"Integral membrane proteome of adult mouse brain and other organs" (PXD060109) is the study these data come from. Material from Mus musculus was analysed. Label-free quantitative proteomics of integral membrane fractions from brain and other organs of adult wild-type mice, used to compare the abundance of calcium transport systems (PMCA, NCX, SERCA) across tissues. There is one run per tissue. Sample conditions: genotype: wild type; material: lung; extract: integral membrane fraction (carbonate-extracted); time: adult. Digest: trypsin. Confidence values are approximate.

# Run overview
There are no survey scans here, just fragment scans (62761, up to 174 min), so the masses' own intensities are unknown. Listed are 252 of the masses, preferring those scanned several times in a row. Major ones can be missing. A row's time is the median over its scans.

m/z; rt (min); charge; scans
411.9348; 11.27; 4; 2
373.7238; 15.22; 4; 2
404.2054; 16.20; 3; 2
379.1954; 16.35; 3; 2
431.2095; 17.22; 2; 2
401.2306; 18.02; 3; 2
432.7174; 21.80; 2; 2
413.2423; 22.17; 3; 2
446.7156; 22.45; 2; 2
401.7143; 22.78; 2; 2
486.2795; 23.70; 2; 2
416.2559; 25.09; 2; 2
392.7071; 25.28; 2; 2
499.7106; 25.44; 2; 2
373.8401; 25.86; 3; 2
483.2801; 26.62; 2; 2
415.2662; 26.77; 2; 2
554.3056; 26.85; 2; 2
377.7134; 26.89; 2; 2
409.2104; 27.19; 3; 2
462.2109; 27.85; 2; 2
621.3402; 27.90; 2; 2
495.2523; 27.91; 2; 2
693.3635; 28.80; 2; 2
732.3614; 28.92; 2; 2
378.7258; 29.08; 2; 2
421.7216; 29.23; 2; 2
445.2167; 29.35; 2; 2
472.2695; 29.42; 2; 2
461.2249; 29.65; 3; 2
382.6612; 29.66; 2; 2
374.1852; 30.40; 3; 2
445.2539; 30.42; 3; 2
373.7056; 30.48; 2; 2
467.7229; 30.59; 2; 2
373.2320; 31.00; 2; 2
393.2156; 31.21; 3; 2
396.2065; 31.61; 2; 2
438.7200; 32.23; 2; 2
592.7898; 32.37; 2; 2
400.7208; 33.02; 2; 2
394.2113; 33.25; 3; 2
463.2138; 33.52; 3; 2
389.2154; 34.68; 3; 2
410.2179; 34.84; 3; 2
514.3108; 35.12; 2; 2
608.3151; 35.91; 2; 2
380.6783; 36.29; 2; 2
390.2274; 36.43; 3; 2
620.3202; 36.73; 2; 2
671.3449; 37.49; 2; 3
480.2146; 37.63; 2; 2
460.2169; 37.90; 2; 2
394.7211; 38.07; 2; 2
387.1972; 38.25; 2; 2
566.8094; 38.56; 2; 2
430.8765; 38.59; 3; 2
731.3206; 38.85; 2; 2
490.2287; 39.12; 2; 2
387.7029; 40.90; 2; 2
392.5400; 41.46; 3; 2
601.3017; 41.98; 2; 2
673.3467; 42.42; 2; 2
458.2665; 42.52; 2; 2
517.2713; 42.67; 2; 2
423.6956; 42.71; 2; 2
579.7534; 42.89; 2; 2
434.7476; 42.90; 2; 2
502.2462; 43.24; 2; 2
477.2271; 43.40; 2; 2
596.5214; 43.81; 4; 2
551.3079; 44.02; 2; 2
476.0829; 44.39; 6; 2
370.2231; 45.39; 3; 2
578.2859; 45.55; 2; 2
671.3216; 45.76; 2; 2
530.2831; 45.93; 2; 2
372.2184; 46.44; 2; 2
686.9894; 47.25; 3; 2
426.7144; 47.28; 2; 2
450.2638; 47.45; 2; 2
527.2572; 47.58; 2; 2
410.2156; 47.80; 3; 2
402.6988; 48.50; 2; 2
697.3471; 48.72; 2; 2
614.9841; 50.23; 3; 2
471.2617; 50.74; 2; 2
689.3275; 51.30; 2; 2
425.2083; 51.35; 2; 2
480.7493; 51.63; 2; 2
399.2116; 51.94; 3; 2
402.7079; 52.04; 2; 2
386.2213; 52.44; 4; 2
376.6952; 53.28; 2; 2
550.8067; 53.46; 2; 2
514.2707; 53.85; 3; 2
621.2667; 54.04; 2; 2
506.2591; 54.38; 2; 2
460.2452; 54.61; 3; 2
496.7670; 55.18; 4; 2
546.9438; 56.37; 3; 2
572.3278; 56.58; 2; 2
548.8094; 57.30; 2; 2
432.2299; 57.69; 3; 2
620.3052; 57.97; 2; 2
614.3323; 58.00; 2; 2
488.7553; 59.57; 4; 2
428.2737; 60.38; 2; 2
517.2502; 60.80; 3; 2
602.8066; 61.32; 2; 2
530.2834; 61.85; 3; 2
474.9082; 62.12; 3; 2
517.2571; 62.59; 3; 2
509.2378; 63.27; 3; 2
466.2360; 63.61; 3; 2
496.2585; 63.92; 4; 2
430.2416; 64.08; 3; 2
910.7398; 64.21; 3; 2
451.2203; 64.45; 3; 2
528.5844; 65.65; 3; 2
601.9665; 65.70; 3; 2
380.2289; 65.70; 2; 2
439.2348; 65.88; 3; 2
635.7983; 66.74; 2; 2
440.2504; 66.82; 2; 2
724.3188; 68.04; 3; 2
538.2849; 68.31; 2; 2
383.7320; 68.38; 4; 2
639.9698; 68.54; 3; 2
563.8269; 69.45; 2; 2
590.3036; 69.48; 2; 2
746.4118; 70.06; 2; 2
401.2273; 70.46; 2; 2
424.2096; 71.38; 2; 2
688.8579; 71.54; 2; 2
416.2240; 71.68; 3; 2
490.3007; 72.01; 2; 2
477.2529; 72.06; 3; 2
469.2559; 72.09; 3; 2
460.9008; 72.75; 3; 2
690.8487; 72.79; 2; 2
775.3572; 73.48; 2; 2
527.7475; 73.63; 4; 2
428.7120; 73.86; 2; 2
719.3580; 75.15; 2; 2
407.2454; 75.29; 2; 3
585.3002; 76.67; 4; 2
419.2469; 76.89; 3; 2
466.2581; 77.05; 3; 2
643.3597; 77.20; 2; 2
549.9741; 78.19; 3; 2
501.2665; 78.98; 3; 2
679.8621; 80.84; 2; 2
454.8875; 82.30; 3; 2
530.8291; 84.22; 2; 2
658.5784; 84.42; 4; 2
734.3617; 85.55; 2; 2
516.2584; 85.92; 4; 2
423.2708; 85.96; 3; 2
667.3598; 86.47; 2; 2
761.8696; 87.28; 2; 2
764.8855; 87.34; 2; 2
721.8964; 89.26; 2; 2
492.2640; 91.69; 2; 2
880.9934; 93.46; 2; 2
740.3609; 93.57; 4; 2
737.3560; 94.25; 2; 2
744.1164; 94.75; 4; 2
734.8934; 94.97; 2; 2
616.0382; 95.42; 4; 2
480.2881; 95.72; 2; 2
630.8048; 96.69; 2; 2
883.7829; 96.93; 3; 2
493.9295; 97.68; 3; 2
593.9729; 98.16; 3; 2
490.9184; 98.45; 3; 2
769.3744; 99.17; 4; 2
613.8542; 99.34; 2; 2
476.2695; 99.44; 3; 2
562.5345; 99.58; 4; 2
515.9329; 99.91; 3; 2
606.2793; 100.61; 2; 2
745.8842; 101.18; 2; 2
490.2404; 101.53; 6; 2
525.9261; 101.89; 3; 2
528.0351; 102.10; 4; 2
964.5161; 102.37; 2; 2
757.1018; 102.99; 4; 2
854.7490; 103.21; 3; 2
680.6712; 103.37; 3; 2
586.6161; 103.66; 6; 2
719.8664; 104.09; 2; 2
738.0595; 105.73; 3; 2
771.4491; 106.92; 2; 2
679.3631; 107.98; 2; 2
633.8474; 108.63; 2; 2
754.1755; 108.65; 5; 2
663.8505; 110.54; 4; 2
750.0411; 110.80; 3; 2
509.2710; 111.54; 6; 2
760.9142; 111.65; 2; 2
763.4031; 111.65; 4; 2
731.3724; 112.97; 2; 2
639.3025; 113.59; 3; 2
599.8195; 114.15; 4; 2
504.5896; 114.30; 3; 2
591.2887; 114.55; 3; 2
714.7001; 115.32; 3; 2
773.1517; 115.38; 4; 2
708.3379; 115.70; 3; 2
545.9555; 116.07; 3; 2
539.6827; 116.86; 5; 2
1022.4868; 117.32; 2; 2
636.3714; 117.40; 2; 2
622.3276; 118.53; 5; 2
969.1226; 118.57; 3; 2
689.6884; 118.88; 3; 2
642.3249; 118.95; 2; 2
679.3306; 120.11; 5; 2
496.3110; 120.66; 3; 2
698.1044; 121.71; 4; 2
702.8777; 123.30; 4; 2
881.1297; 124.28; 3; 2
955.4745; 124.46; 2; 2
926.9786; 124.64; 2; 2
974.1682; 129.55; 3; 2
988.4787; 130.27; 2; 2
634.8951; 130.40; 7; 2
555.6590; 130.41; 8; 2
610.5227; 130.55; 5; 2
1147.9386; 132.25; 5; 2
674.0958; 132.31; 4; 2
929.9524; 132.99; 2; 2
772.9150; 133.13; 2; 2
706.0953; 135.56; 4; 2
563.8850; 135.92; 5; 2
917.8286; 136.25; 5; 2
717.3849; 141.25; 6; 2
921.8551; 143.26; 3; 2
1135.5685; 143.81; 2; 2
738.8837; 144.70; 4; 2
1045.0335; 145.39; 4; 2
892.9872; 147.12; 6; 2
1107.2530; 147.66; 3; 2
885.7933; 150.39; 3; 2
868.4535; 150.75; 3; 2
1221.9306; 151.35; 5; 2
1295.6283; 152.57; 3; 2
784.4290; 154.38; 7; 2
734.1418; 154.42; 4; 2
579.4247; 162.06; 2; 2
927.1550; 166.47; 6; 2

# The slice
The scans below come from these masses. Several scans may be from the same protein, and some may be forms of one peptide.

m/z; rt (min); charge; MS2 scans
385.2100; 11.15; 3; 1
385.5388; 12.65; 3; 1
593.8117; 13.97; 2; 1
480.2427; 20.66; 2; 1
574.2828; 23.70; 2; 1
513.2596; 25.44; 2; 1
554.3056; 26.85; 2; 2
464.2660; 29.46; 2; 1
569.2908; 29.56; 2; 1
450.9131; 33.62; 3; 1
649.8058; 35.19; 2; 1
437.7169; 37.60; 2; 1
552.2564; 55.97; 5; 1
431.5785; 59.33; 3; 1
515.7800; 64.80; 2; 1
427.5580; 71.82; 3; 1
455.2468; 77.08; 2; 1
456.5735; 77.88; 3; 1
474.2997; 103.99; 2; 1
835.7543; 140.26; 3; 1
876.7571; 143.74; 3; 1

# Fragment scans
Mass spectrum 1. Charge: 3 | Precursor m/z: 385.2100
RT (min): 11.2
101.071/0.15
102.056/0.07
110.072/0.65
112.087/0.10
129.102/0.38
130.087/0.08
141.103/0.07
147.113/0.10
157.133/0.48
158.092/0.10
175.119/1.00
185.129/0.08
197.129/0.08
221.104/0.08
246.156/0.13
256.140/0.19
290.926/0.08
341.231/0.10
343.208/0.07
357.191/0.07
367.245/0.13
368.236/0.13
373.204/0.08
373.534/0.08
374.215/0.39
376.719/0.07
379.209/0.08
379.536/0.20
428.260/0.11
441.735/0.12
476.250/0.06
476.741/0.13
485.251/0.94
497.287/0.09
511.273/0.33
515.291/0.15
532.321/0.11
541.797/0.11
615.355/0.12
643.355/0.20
Matched peaks:
101.071,immonium Q
110.072,immonium H
112.087,immonium R-NH3
157.133,int(AL-CO)
158.092,y(1)-NH3
175.119,y(1)
185.129,int(AL)
246.156,y(2)
256.140,y(4)++
341.231,b(3)
357.191,y(3)-NH3
374.215,y(3)
379.209,parent-H2O+++
379.536,parent-NH3+++
428.260,b(4)
497.287,b(5)-H2O
511.273,y(4)
515.291,b(5)
615.355,a(6)
643.355,b(6)
Match: RALSSQHQAR, confident, 99%

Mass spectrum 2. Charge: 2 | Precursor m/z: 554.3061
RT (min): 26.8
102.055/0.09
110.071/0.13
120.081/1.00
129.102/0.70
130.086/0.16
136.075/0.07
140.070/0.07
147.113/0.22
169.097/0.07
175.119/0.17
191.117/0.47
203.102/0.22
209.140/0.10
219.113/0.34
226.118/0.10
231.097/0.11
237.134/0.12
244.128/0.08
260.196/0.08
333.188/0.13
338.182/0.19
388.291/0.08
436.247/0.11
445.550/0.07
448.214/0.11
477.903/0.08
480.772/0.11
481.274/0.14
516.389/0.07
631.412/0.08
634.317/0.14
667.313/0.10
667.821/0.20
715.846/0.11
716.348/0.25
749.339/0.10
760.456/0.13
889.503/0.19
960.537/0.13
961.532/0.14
Matched peaks:
102.055,immonium E
120.081,immonium F
129.102,y(1)-H2O
130.086,y(1)-NH3
147.113,y(1)
191.117,a(2)
219.113,b(2)
244.128,int(DK)
260.196,y(2)
388.291,y(3)
436.247,y(7)-H2O++
480.772,y(8)++
516.389,y(4)
631.412,y(5)
760.456,y(6)
889.503,y(7)
960.537,y(8)
Match: FAEEDKKLK, confident, 99%

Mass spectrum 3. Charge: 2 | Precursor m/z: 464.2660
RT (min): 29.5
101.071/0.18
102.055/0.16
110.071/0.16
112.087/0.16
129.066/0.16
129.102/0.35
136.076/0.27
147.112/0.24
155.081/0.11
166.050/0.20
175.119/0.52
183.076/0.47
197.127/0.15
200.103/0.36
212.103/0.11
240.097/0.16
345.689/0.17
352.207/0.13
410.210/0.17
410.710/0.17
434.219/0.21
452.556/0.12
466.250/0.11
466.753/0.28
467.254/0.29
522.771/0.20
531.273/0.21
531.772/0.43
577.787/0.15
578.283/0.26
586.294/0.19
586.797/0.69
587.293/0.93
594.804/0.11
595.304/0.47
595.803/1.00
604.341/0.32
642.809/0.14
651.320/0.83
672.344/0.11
Matched peaks:
101.071,immonium Q
129.102,y(1)-H2O
147.112,y(1)
197.127,a(2)
352.207,y(6)++
604.341,y(5)
Match: (pyro)-QLVSQNKK, likely, 75%; something unlisted, unlikely, 25%

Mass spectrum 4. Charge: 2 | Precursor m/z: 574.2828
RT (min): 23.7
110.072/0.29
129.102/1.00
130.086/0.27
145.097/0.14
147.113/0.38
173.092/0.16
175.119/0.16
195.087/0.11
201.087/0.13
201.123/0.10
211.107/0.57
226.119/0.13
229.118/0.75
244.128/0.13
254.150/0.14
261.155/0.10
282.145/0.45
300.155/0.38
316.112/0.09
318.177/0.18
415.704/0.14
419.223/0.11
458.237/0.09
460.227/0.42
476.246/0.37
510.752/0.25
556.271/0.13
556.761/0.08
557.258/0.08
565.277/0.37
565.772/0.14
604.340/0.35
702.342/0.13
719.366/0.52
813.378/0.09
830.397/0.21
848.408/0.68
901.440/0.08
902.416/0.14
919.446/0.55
Matched peaks:
129.102,y(1)-H2O
130.086,y(1)-NH3
145.097,int(TA-CO)
147.113,y(1)
173.092,int(TA)
201.087,int(AE)
201.123,a(2)
211.107,b(2)-H2O
229.118,b(2)
244.128,y(2)-NH3
261.155,y(2)
282.145,b(3)-H2O
300.155,b(3)
316.112,int(AED)
318.177,y(3)
419.223,y(4)
458.237,y(5)-H2O
460.227,y(9)++
476.246,y(5)
510.752,y(10)++
565.277,parent-H2O++
565.772,parent-NH3++
604.340,y(6)
702.342,y(7)-NH3
719.366,y(7)
848.408,y(8)
901.440,y(9)-H2O
902.416,y(9)-NH3
919.446,y(9)
Match: (fo)-VTAEDKGTGNK, probable, 90%

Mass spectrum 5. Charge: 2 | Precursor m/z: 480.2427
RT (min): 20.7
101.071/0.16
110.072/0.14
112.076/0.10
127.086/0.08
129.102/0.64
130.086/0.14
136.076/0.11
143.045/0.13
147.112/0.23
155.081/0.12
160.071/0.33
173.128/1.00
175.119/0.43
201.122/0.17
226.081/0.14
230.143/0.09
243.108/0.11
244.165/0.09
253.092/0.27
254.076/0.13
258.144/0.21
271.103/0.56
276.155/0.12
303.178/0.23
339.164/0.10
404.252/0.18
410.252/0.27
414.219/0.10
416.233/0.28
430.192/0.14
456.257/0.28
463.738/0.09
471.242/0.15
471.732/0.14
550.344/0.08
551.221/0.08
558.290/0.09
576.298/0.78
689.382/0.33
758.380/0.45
Matched peaks:
101.071,immonium Q
129.102,y(1)-H2O
130.086,y(1)-NH3
143.045,b(1)
147.112,y(1)
243.108,a(2)
253.092,b(2)-H2O
254.076,b(2)-NH3
258.144,y(2)-H2O
271.103,b(2)
276.155,y(2)
404.252,y(3)
430.192,int(GDKE)
471.242,parent-H2O++
471.732,parent-NH3++
558.290,y(5)-H2O
576.298,y(5)
689.382,y(6)
Match: (fo)-NQIGDKEK, probable, 85%; something unlisted, unlikely, 15%

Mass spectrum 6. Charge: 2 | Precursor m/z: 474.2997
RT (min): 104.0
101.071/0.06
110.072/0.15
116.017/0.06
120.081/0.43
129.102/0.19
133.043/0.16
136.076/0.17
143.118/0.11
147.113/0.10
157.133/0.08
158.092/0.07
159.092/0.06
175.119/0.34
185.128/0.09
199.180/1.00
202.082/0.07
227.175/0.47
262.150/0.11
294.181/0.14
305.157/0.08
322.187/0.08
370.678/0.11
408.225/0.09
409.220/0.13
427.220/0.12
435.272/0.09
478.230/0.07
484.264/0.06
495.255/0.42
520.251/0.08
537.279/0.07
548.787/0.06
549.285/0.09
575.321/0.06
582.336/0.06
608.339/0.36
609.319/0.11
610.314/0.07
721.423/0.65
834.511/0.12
Matched peaks:
120.081,immonium F
129.102,y(1)-H2O
147.113,y(1)
199.180,a(2)
202.082,int(SN)
227.175,b(2)
294.181,y(2)
408.225,y(3)
478.230,y(4)-NH3
495.255,y(4)
608.339,y(5)
721.423,y(6)
834.511,y(7)
Match: LLLISNFK, confident, 99%

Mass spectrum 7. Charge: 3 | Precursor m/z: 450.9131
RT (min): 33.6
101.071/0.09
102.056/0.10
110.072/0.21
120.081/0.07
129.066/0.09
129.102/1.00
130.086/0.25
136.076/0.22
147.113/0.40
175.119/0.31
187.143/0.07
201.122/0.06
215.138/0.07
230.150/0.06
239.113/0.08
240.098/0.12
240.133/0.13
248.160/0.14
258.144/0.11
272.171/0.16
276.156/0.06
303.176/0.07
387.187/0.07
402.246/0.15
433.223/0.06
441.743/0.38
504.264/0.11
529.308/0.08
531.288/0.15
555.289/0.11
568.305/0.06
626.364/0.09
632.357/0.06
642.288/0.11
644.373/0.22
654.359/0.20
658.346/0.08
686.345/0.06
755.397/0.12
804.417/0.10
Matched peaks:
101.071,immonium Q
102.056,immonium E
120.081,immonium F
129.102,y(1)-H2O
130.086,y(1)-NH3
147.113,y(1)
258.144,y(2)-H2O
276.156,y(2)
387.187,y(3)-H2O
504.264,y(4)
568.305,y(9)++
632.357,y(5)
Match: SKEFVQKVEEK, confident, 99%

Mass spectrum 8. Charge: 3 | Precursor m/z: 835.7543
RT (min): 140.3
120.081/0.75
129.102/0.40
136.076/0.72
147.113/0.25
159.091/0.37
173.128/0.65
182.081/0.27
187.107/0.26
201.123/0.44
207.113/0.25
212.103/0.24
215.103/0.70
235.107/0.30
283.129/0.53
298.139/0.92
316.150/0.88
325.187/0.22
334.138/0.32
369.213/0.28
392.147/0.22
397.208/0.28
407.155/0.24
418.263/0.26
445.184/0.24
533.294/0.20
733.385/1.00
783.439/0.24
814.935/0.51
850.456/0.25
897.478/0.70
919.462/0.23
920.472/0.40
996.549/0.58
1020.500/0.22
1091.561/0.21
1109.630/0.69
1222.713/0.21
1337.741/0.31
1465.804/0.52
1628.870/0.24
Matched peaks:
120.081,immonium F
129.102,y(1)-H2O
136.076,immonium Y
147.113,y(1)
187.107,a(2)
201.123,y(4)-NH3++
207.113,int(AY-CO)
215.103,b(2)
235.107,int(AY)
298.139,b(3)-H2O
316.150,b(3)
334.138,int(DFA)
392.147,int(EDF)
397.208,b(4)-H2O
407.155,int(YGAD)
418.263,y(4)
533.294,y(5)
783.439,y(7)
814.935,y(15)++
850.456,y(16)++
897.478,y(8)
996.549,y(9)
1109.630,y(10)
1222.713,y(11)
1337.741,y(12)
1465.804,y(14)
1628.870,y(15)
Match: VDTVEDFAYGADILVNHLDGTLK, confident, 99%

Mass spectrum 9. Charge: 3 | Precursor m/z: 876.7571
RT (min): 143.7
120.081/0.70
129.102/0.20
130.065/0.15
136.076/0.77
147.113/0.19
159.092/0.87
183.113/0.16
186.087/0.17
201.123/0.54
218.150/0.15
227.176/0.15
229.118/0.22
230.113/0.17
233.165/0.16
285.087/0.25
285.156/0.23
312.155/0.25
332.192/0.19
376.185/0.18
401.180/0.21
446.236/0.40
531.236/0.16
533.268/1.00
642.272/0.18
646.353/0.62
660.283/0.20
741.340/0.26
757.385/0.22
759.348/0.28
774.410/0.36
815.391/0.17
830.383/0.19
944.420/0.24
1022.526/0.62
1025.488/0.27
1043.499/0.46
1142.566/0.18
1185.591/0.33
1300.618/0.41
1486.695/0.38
Matched peaks:
120.081,immonium F
129.102,y(1)-H2O
136.076,immonium Y
147.113,y(1)
159.092,immonium W
186.087,int(AN)
201.123,a(2)
218.150,y(2)
229.118,b(2)
230.113,int(TQ)
285.156,int(VAN)
312.155,b(3)-H2O
332.192,y(3)
401.180,int(VWD)
446.236,y(4)
533.268,y(5)
642.272,b(6)-H2O
646.353,y(6)
660.283,b(6)
741.340,b(7)-H2O
757.385,y(7)-NH3
759.348,b(7)
774.410,y(7)
830.383,b(8)
1022.526,y(9)
1025.488,b(10)-H2O
1043.499,b(10)
1142.566,b(11)
1185.591,y(10)
1300.618,y(11)
1486.695,y(12)
Match: EVTSDQVANVVWDYFTQLSNNAK, confident, 99%

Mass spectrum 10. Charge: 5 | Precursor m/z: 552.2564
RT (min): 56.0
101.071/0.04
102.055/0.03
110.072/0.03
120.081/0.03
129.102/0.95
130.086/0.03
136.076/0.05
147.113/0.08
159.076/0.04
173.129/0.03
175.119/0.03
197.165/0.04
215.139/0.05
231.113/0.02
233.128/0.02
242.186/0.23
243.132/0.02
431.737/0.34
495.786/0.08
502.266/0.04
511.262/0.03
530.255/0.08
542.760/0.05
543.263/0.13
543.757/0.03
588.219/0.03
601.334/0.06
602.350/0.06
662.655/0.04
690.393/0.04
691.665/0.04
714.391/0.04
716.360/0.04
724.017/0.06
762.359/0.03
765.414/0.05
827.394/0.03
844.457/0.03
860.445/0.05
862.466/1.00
Matched peaks:
101.071,immonium Q
102.055,immonium E
110.072,immonium H
129.102,y(1)-H2O
130.086,y(1)-NH3
147.113,y(1)
159.076,b(2)
662.655,y(17)+++
690.393,y(6)
691.665,y(18)+++
724.017,y(19)+++
762.359,y(20)+++
Match: TGQGEDPSSDELDKEQHDVTNATRK, probable, 90%

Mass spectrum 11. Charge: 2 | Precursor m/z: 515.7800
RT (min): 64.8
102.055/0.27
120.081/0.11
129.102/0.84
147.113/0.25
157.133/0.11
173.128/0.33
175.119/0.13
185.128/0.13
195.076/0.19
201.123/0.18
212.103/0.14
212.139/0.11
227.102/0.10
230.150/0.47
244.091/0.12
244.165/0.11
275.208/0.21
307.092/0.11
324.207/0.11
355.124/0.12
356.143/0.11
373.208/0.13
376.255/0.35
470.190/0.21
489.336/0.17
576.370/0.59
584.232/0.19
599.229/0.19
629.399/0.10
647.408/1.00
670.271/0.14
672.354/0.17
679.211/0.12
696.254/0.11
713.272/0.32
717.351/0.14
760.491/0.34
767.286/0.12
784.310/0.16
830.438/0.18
Matched peaks:
102.055,immonium E
173.128,a(2)
175.119,y(1)
201.123,b(2)
717.351,y(6)
830.438,y(7)
Match: SLLNEEVAR, probable, 90%
Likely co-fragmented peptide: NPEENEAIASITKK, charge 3, m/z 515.27; its peaks: y(1) 147.113, b(2) 212.103, y(2) 275.208, y(3) 376.255, b(4) 470.190, y(4) 489.336, y(5) 576.370, b(5) 584.232, y(6) 647.408, b(6) 713.272, y(7) 760.491, b(7) 784.310

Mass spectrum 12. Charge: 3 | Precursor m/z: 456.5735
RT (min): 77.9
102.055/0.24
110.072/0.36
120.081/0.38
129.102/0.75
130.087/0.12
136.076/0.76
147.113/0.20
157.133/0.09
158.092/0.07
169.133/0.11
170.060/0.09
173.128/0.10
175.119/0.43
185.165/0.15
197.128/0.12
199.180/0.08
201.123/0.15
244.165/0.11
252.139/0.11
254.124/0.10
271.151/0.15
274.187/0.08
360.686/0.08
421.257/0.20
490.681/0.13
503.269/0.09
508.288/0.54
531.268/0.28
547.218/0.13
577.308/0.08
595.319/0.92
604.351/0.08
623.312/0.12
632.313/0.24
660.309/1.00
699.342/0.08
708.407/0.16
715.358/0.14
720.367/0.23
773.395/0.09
Matched peaks:
102.055,immonium E
120.081,immonium F
136.076,immonium Y
158.092,y(1)-NH3
173.128,int(IS-CO)
175.119,y(1)
201.123,int(IS)
254.124,b(2)-NH3
271.151,b(2)
274.187,y(2)
421.257,y(3)
503.269,a(4)
508.288,y(4)
531.268,b(4)
577.308,y(5)-H2O
595.319,y(5)
632.313,a(5)
660.309,b(5)
708.407,y(6)
773.395,b(6)
Match: NRPYEISSFVR, confident, 99%

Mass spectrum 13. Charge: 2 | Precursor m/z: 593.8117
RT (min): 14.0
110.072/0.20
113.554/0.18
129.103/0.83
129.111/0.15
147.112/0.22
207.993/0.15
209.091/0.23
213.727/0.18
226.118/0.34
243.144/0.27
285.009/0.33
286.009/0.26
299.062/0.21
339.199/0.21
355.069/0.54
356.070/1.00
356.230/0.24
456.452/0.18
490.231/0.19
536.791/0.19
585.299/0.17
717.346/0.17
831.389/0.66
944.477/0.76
Matched peaks:
129.103,y(1)-H2O
147.112,y(1)
226.118,b(2)-NH3
243.144,b(2)
339.199,b(3)-NH3
356.230,b(3)
536.791,y(9)++
585.299,parent-NH3++
717.346,y(6)
831.389,y(7)
944.477,y(8)
Match: NKLNQEQNAK, confident, 99%

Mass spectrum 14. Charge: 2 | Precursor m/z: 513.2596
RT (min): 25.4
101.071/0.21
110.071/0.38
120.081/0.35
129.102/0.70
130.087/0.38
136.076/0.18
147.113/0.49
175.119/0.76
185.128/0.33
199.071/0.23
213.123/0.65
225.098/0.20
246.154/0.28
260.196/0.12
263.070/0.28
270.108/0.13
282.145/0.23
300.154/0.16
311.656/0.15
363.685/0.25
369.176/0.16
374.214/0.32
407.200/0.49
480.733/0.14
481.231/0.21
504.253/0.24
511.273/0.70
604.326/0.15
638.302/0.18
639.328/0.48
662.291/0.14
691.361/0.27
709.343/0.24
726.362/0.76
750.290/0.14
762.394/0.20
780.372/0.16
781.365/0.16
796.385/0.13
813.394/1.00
Relative to scan 1, this peptide measures about 128.10 Da lighter. Shared peaks include scan 1's y(1), y(2), y(3) and y(4). Shifted by that mass: scan 1's b(3) to 213.123 (b(2) here), b(4) to 300.154 (b(3) here).
Matched peaks:
101.071,immonium Q
110.071,immonium H
175.119,y(1)
185.128,a(2)
213.123,b(2)
246.154,y(2)
282.145,b(3)-H2O
300.154,b(3)
311.656,y(5)-NH3++
363.685,y(6)++
369.176,b(4)-H2O
374.214,y(3)
407.200,y(7)++
504.253,parent-H2O++
511.273,y(4)
639.328,y(5)
709.343,y(6)-NH3
726.362,y(6)
813.394,y(7)
Match: (fo)-ALSSQHQAR, probable, 85%; something unlisted, unlikely, 15%

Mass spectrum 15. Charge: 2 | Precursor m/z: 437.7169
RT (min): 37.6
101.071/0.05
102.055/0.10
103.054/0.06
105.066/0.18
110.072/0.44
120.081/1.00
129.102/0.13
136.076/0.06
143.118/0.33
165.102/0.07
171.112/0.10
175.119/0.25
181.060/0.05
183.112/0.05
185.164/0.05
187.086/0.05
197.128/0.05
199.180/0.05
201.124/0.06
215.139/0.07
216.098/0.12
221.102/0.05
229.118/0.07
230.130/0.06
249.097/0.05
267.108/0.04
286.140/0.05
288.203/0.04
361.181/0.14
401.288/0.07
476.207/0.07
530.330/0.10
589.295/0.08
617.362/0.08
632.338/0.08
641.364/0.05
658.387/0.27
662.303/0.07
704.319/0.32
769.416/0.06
Matched peaks:
102.055,immonium E
143.118,a(2)
171.112,b(2)
175.119,y(1)
286.140,b(3)
361.181,y(3)
476.207,y(4)
589.295,y(5)
704.319,y(6)
Match: AVDIDGER, confident, 99%

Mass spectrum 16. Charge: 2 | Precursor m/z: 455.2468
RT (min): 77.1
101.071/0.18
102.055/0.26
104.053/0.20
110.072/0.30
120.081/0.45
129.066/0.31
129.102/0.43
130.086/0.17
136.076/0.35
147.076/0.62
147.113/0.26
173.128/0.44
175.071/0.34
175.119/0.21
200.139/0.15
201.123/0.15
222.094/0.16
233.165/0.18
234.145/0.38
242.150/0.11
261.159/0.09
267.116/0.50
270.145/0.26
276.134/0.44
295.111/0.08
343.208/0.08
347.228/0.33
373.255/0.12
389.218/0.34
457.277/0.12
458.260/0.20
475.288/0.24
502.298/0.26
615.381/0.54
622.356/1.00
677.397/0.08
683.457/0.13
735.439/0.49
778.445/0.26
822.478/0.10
Matched peaks:
102.055,immonium E
104.053,immonium M
136.076,immonium Y
175.119,y(1)
267.116,a(2)
295.111,b(2)
373.255,y(3)
502.298,y(4)
615.381,y(5)
778.445,y(6)
Match: MYLEVVR, confident, 99%

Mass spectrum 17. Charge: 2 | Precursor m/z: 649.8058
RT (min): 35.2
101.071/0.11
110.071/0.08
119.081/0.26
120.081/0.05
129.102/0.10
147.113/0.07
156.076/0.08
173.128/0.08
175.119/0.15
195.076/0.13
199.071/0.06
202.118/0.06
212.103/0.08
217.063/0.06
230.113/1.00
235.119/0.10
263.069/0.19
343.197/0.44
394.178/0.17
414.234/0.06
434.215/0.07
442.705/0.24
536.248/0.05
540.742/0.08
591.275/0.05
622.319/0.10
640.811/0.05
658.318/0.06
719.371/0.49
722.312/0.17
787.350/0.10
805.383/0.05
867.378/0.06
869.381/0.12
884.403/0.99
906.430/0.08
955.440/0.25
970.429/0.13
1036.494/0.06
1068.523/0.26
Matched peaks:
101.071,immonium Q
120.081,immonium F
129.102,y(1)-H2O
147.113,y(1)
173.128,a(2)
536.248,y(4)
540.742,y(9)-H2O++
658.318,y(6)-CH4SO
722.312,y(6)
805.383,y(7)-CH4SO
869.381,y(7)
906.430,y(8)-CH4SO
970.429,y(8)
Match: VTQTFGENM(ox)QK, probable, 90%
Likely co-fragmented peptide: TQLAPHSEQMR, charge 2, m/z 649.32; its peaks: y(1) 175.119, b(2) 230.113, b(3) 343.197, b(4) 414.234, y(3) 434.215, y(6) 787.350, y(7) 884.403, y(8) 955.440, y(9) 1068.523

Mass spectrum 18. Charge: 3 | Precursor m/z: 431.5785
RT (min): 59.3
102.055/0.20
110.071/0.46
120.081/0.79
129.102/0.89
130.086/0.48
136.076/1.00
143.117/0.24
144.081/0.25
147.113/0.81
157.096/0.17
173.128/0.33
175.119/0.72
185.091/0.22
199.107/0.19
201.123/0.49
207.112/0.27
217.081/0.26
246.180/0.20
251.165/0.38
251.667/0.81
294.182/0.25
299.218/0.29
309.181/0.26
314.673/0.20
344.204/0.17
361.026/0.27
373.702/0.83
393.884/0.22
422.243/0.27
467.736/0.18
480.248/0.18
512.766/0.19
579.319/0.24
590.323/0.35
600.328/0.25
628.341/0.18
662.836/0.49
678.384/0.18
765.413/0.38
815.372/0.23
Matched peaks:
102.055,immonium E
110.071,immonium H
129.102,y(1)-H2O
130.086,y(1)-NH3
147.113,y(1)
246.180,y(2)
393.884,y(10)+++
467.736,b(8)++
590.323,y(10)++
Match: IPEDQHTLLVK, probable, 90%

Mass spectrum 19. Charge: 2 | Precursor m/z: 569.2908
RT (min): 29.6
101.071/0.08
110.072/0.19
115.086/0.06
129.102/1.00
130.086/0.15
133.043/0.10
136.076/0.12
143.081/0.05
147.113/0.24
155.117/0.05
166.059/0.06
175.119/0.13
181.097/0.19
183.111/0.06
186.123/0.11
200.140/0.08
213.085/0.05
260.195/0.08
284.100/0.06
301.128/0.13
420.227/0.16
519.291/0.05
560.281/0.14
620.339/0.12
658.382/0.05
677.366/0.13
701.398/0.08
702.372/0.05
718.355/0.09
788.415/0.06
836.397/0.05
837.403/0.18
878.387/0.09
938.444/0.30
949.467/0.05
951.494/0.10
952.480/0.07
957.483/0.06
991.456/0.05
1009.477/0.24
Matched peaks:
129.102,y(1)-H2O
130.086,y(1)-NH3
133.043,immonium C(cam)
147.113,y(1)
183.111,b(2)-NH3
200.140,b(2)
260.195,y(2)
420.227,y(3)
519.291,y(4)
560.281,parent-H2O++
620.339,y(5)
677.366,y(6)
718.355,b(7)
837.403,y(7)
878.387,b(8)
938.444,y(8)
991.456,b(9)
1009.477,y(9)
Match: KATC(cam)GTVC(cam)LK, confident, 99%

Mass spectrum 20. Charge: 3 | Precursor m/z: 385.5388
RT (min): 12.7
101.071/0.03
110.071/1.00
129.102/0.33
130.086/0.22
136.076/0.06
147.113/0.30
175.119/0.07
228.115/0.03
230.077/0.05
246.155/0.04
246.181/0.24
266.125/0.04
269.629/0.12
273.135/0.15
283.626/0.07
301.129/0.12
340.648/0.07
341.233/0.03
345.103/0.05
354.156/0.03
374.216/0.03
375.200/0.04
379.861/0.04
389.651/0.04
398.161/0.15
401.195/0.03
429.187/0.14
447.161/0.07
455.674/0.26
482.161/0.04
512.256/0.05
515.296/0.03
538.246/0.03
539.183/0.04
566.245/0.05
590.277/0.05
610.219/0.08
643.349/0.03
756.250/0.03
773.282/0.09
Against scan 1, this peptide measures about 0.99 Da heavier. Shared peaks include scan 1's b(3), b(5), b(6), y(1) and y(2). Shifted by that mass: that scan's y(3) to 375.200, y(4) to 512.256.
Matched peaks:
101.071,immonium Q
110.071,immonium H
175.119,y(1)
246.155,y(2)
341.233,b(3)
375.200,y(3)
379.861,parent-NH3+++
512.256,y(4)
515.296,b(5)
643.349,b(6)
Match: RALSSQHQ(deam)AR, probable, 85%; something unlisted, unlikely, 15%

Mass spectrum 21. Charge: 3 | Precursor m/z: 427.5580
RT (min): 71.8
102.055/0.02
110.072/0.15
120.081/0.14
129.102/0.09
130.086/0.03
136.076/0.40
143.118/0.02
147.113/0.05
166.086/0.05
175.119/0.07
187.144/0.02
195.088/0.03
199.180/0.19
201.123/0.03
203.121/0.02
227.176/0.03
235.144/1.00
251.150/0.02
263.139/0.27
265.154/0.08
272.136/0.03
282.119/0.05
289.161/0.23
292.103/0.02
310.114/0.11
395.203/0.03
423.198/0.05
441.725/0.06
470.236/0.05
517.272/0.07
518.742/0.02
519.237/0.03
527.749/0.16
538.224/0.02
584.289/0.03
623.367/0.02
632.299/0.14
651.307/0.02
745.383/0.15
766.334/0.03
Matched peaks:
110.072,immonium H
175.119,y(1)
199.180,a(2)
227.176,b(2)
272.136,y(2)-NH3
289.161,y(2)
310.114,int(N(deam)GH)
423.198,int(IN(deam)GH)
441.725,y(7)++
470.236,y(8)++
517.272,y(4)
518.742,y(9)-H2O++
519.237,y(9)-NH3++
527.749,y(9)++
584.289,y(10)++
632.299,y(5)
745.383,y(6)
Match: IIN(deam)GHLDLDNR, confident, 99%

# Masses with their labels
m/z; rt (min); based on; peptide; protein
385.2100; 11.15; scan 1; RALSSQHQAR; Hspa5
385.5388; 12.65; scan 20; RALSSQHQ(deam)AR; Hspa5
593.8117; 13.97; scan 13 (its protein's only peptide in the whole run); NKLNQEQNAK; Tp53bp2 (rests on one peptide)
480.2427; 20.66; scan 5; (fo)-NQIGDKEK; Hspa5
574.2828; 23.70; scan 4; (fo)-VTAEDKGTGNK; Hspa5
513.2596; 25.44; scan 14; (fo)-ALSSQHQAR; Hspa5
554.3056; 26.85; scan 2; FAEEDKKLK; Hspa5
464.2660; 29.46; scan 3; (pyro)-QLVSQNKK (uncertain); Ufl1, if the peptide is right
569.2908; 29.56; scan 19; KATC(cam)GTVC(cam)LK; Cd151
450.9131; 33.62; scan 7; SKEFVQKVEEK; Pcyt1a
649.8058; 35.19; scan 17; VTQTFGENM(ox)QK; Apoa4
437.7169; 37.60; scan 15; AVDIDGER; Rab33b
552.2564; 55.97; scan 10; TGQGEDPSSDELDKEQHDVTNATRK; Ufl1
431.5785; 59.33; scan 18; IPEDQHTLLVK; Ufl1
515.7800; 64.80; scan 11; SLLNEEVAR; Lrat
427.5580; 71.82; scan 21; IIN(deam)GHLDLDNR; Ufl1
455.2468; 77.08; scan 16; MYLEVVR; Ufl1
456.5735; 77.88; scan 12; NRPYEISSFVR; Lrat
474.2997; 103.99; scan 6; LLLISNFK; Lrat
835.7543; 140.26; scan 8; VDTVEDFAYGADILVNHLDGTLK; Lrat
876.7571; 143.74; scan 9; EVTSDQVANVVWDYFTQLSNNAK; Apoa4

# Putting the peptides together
- Scans 1, 2, 4, 5, 14 and 20: 5 peptides of Endoplasmic reticulum chaperone BiP (Hspa5, P20029). These scans cover residues 298-307, 512-522, 549-557 and 575-582 of its 655 residues.
- Scans 6, 8, 11 and 12: 4 peptides of Lecithin retinol acyltransferase (Lrat, Q9JI60). These scans cover residues 16-23, 37-47, 110-132 and 135-143 of its 231 residues.
- Scans 9 and 17: 2 peptides of Apolipoprotein A-IV (Apoa4, P06728). These scans cover residues 21-43 and 120-130 of its 395 residues.
- Scans 10, 16, 18 and 21: 4 peptides of E3 UFM1-protein ligase 1 (Ufl1, Q8CCJ3). These scans cover residues 164-174, 512-518, 719-729 and 745-769 of its 793 residues. Scan 3 may belong here too.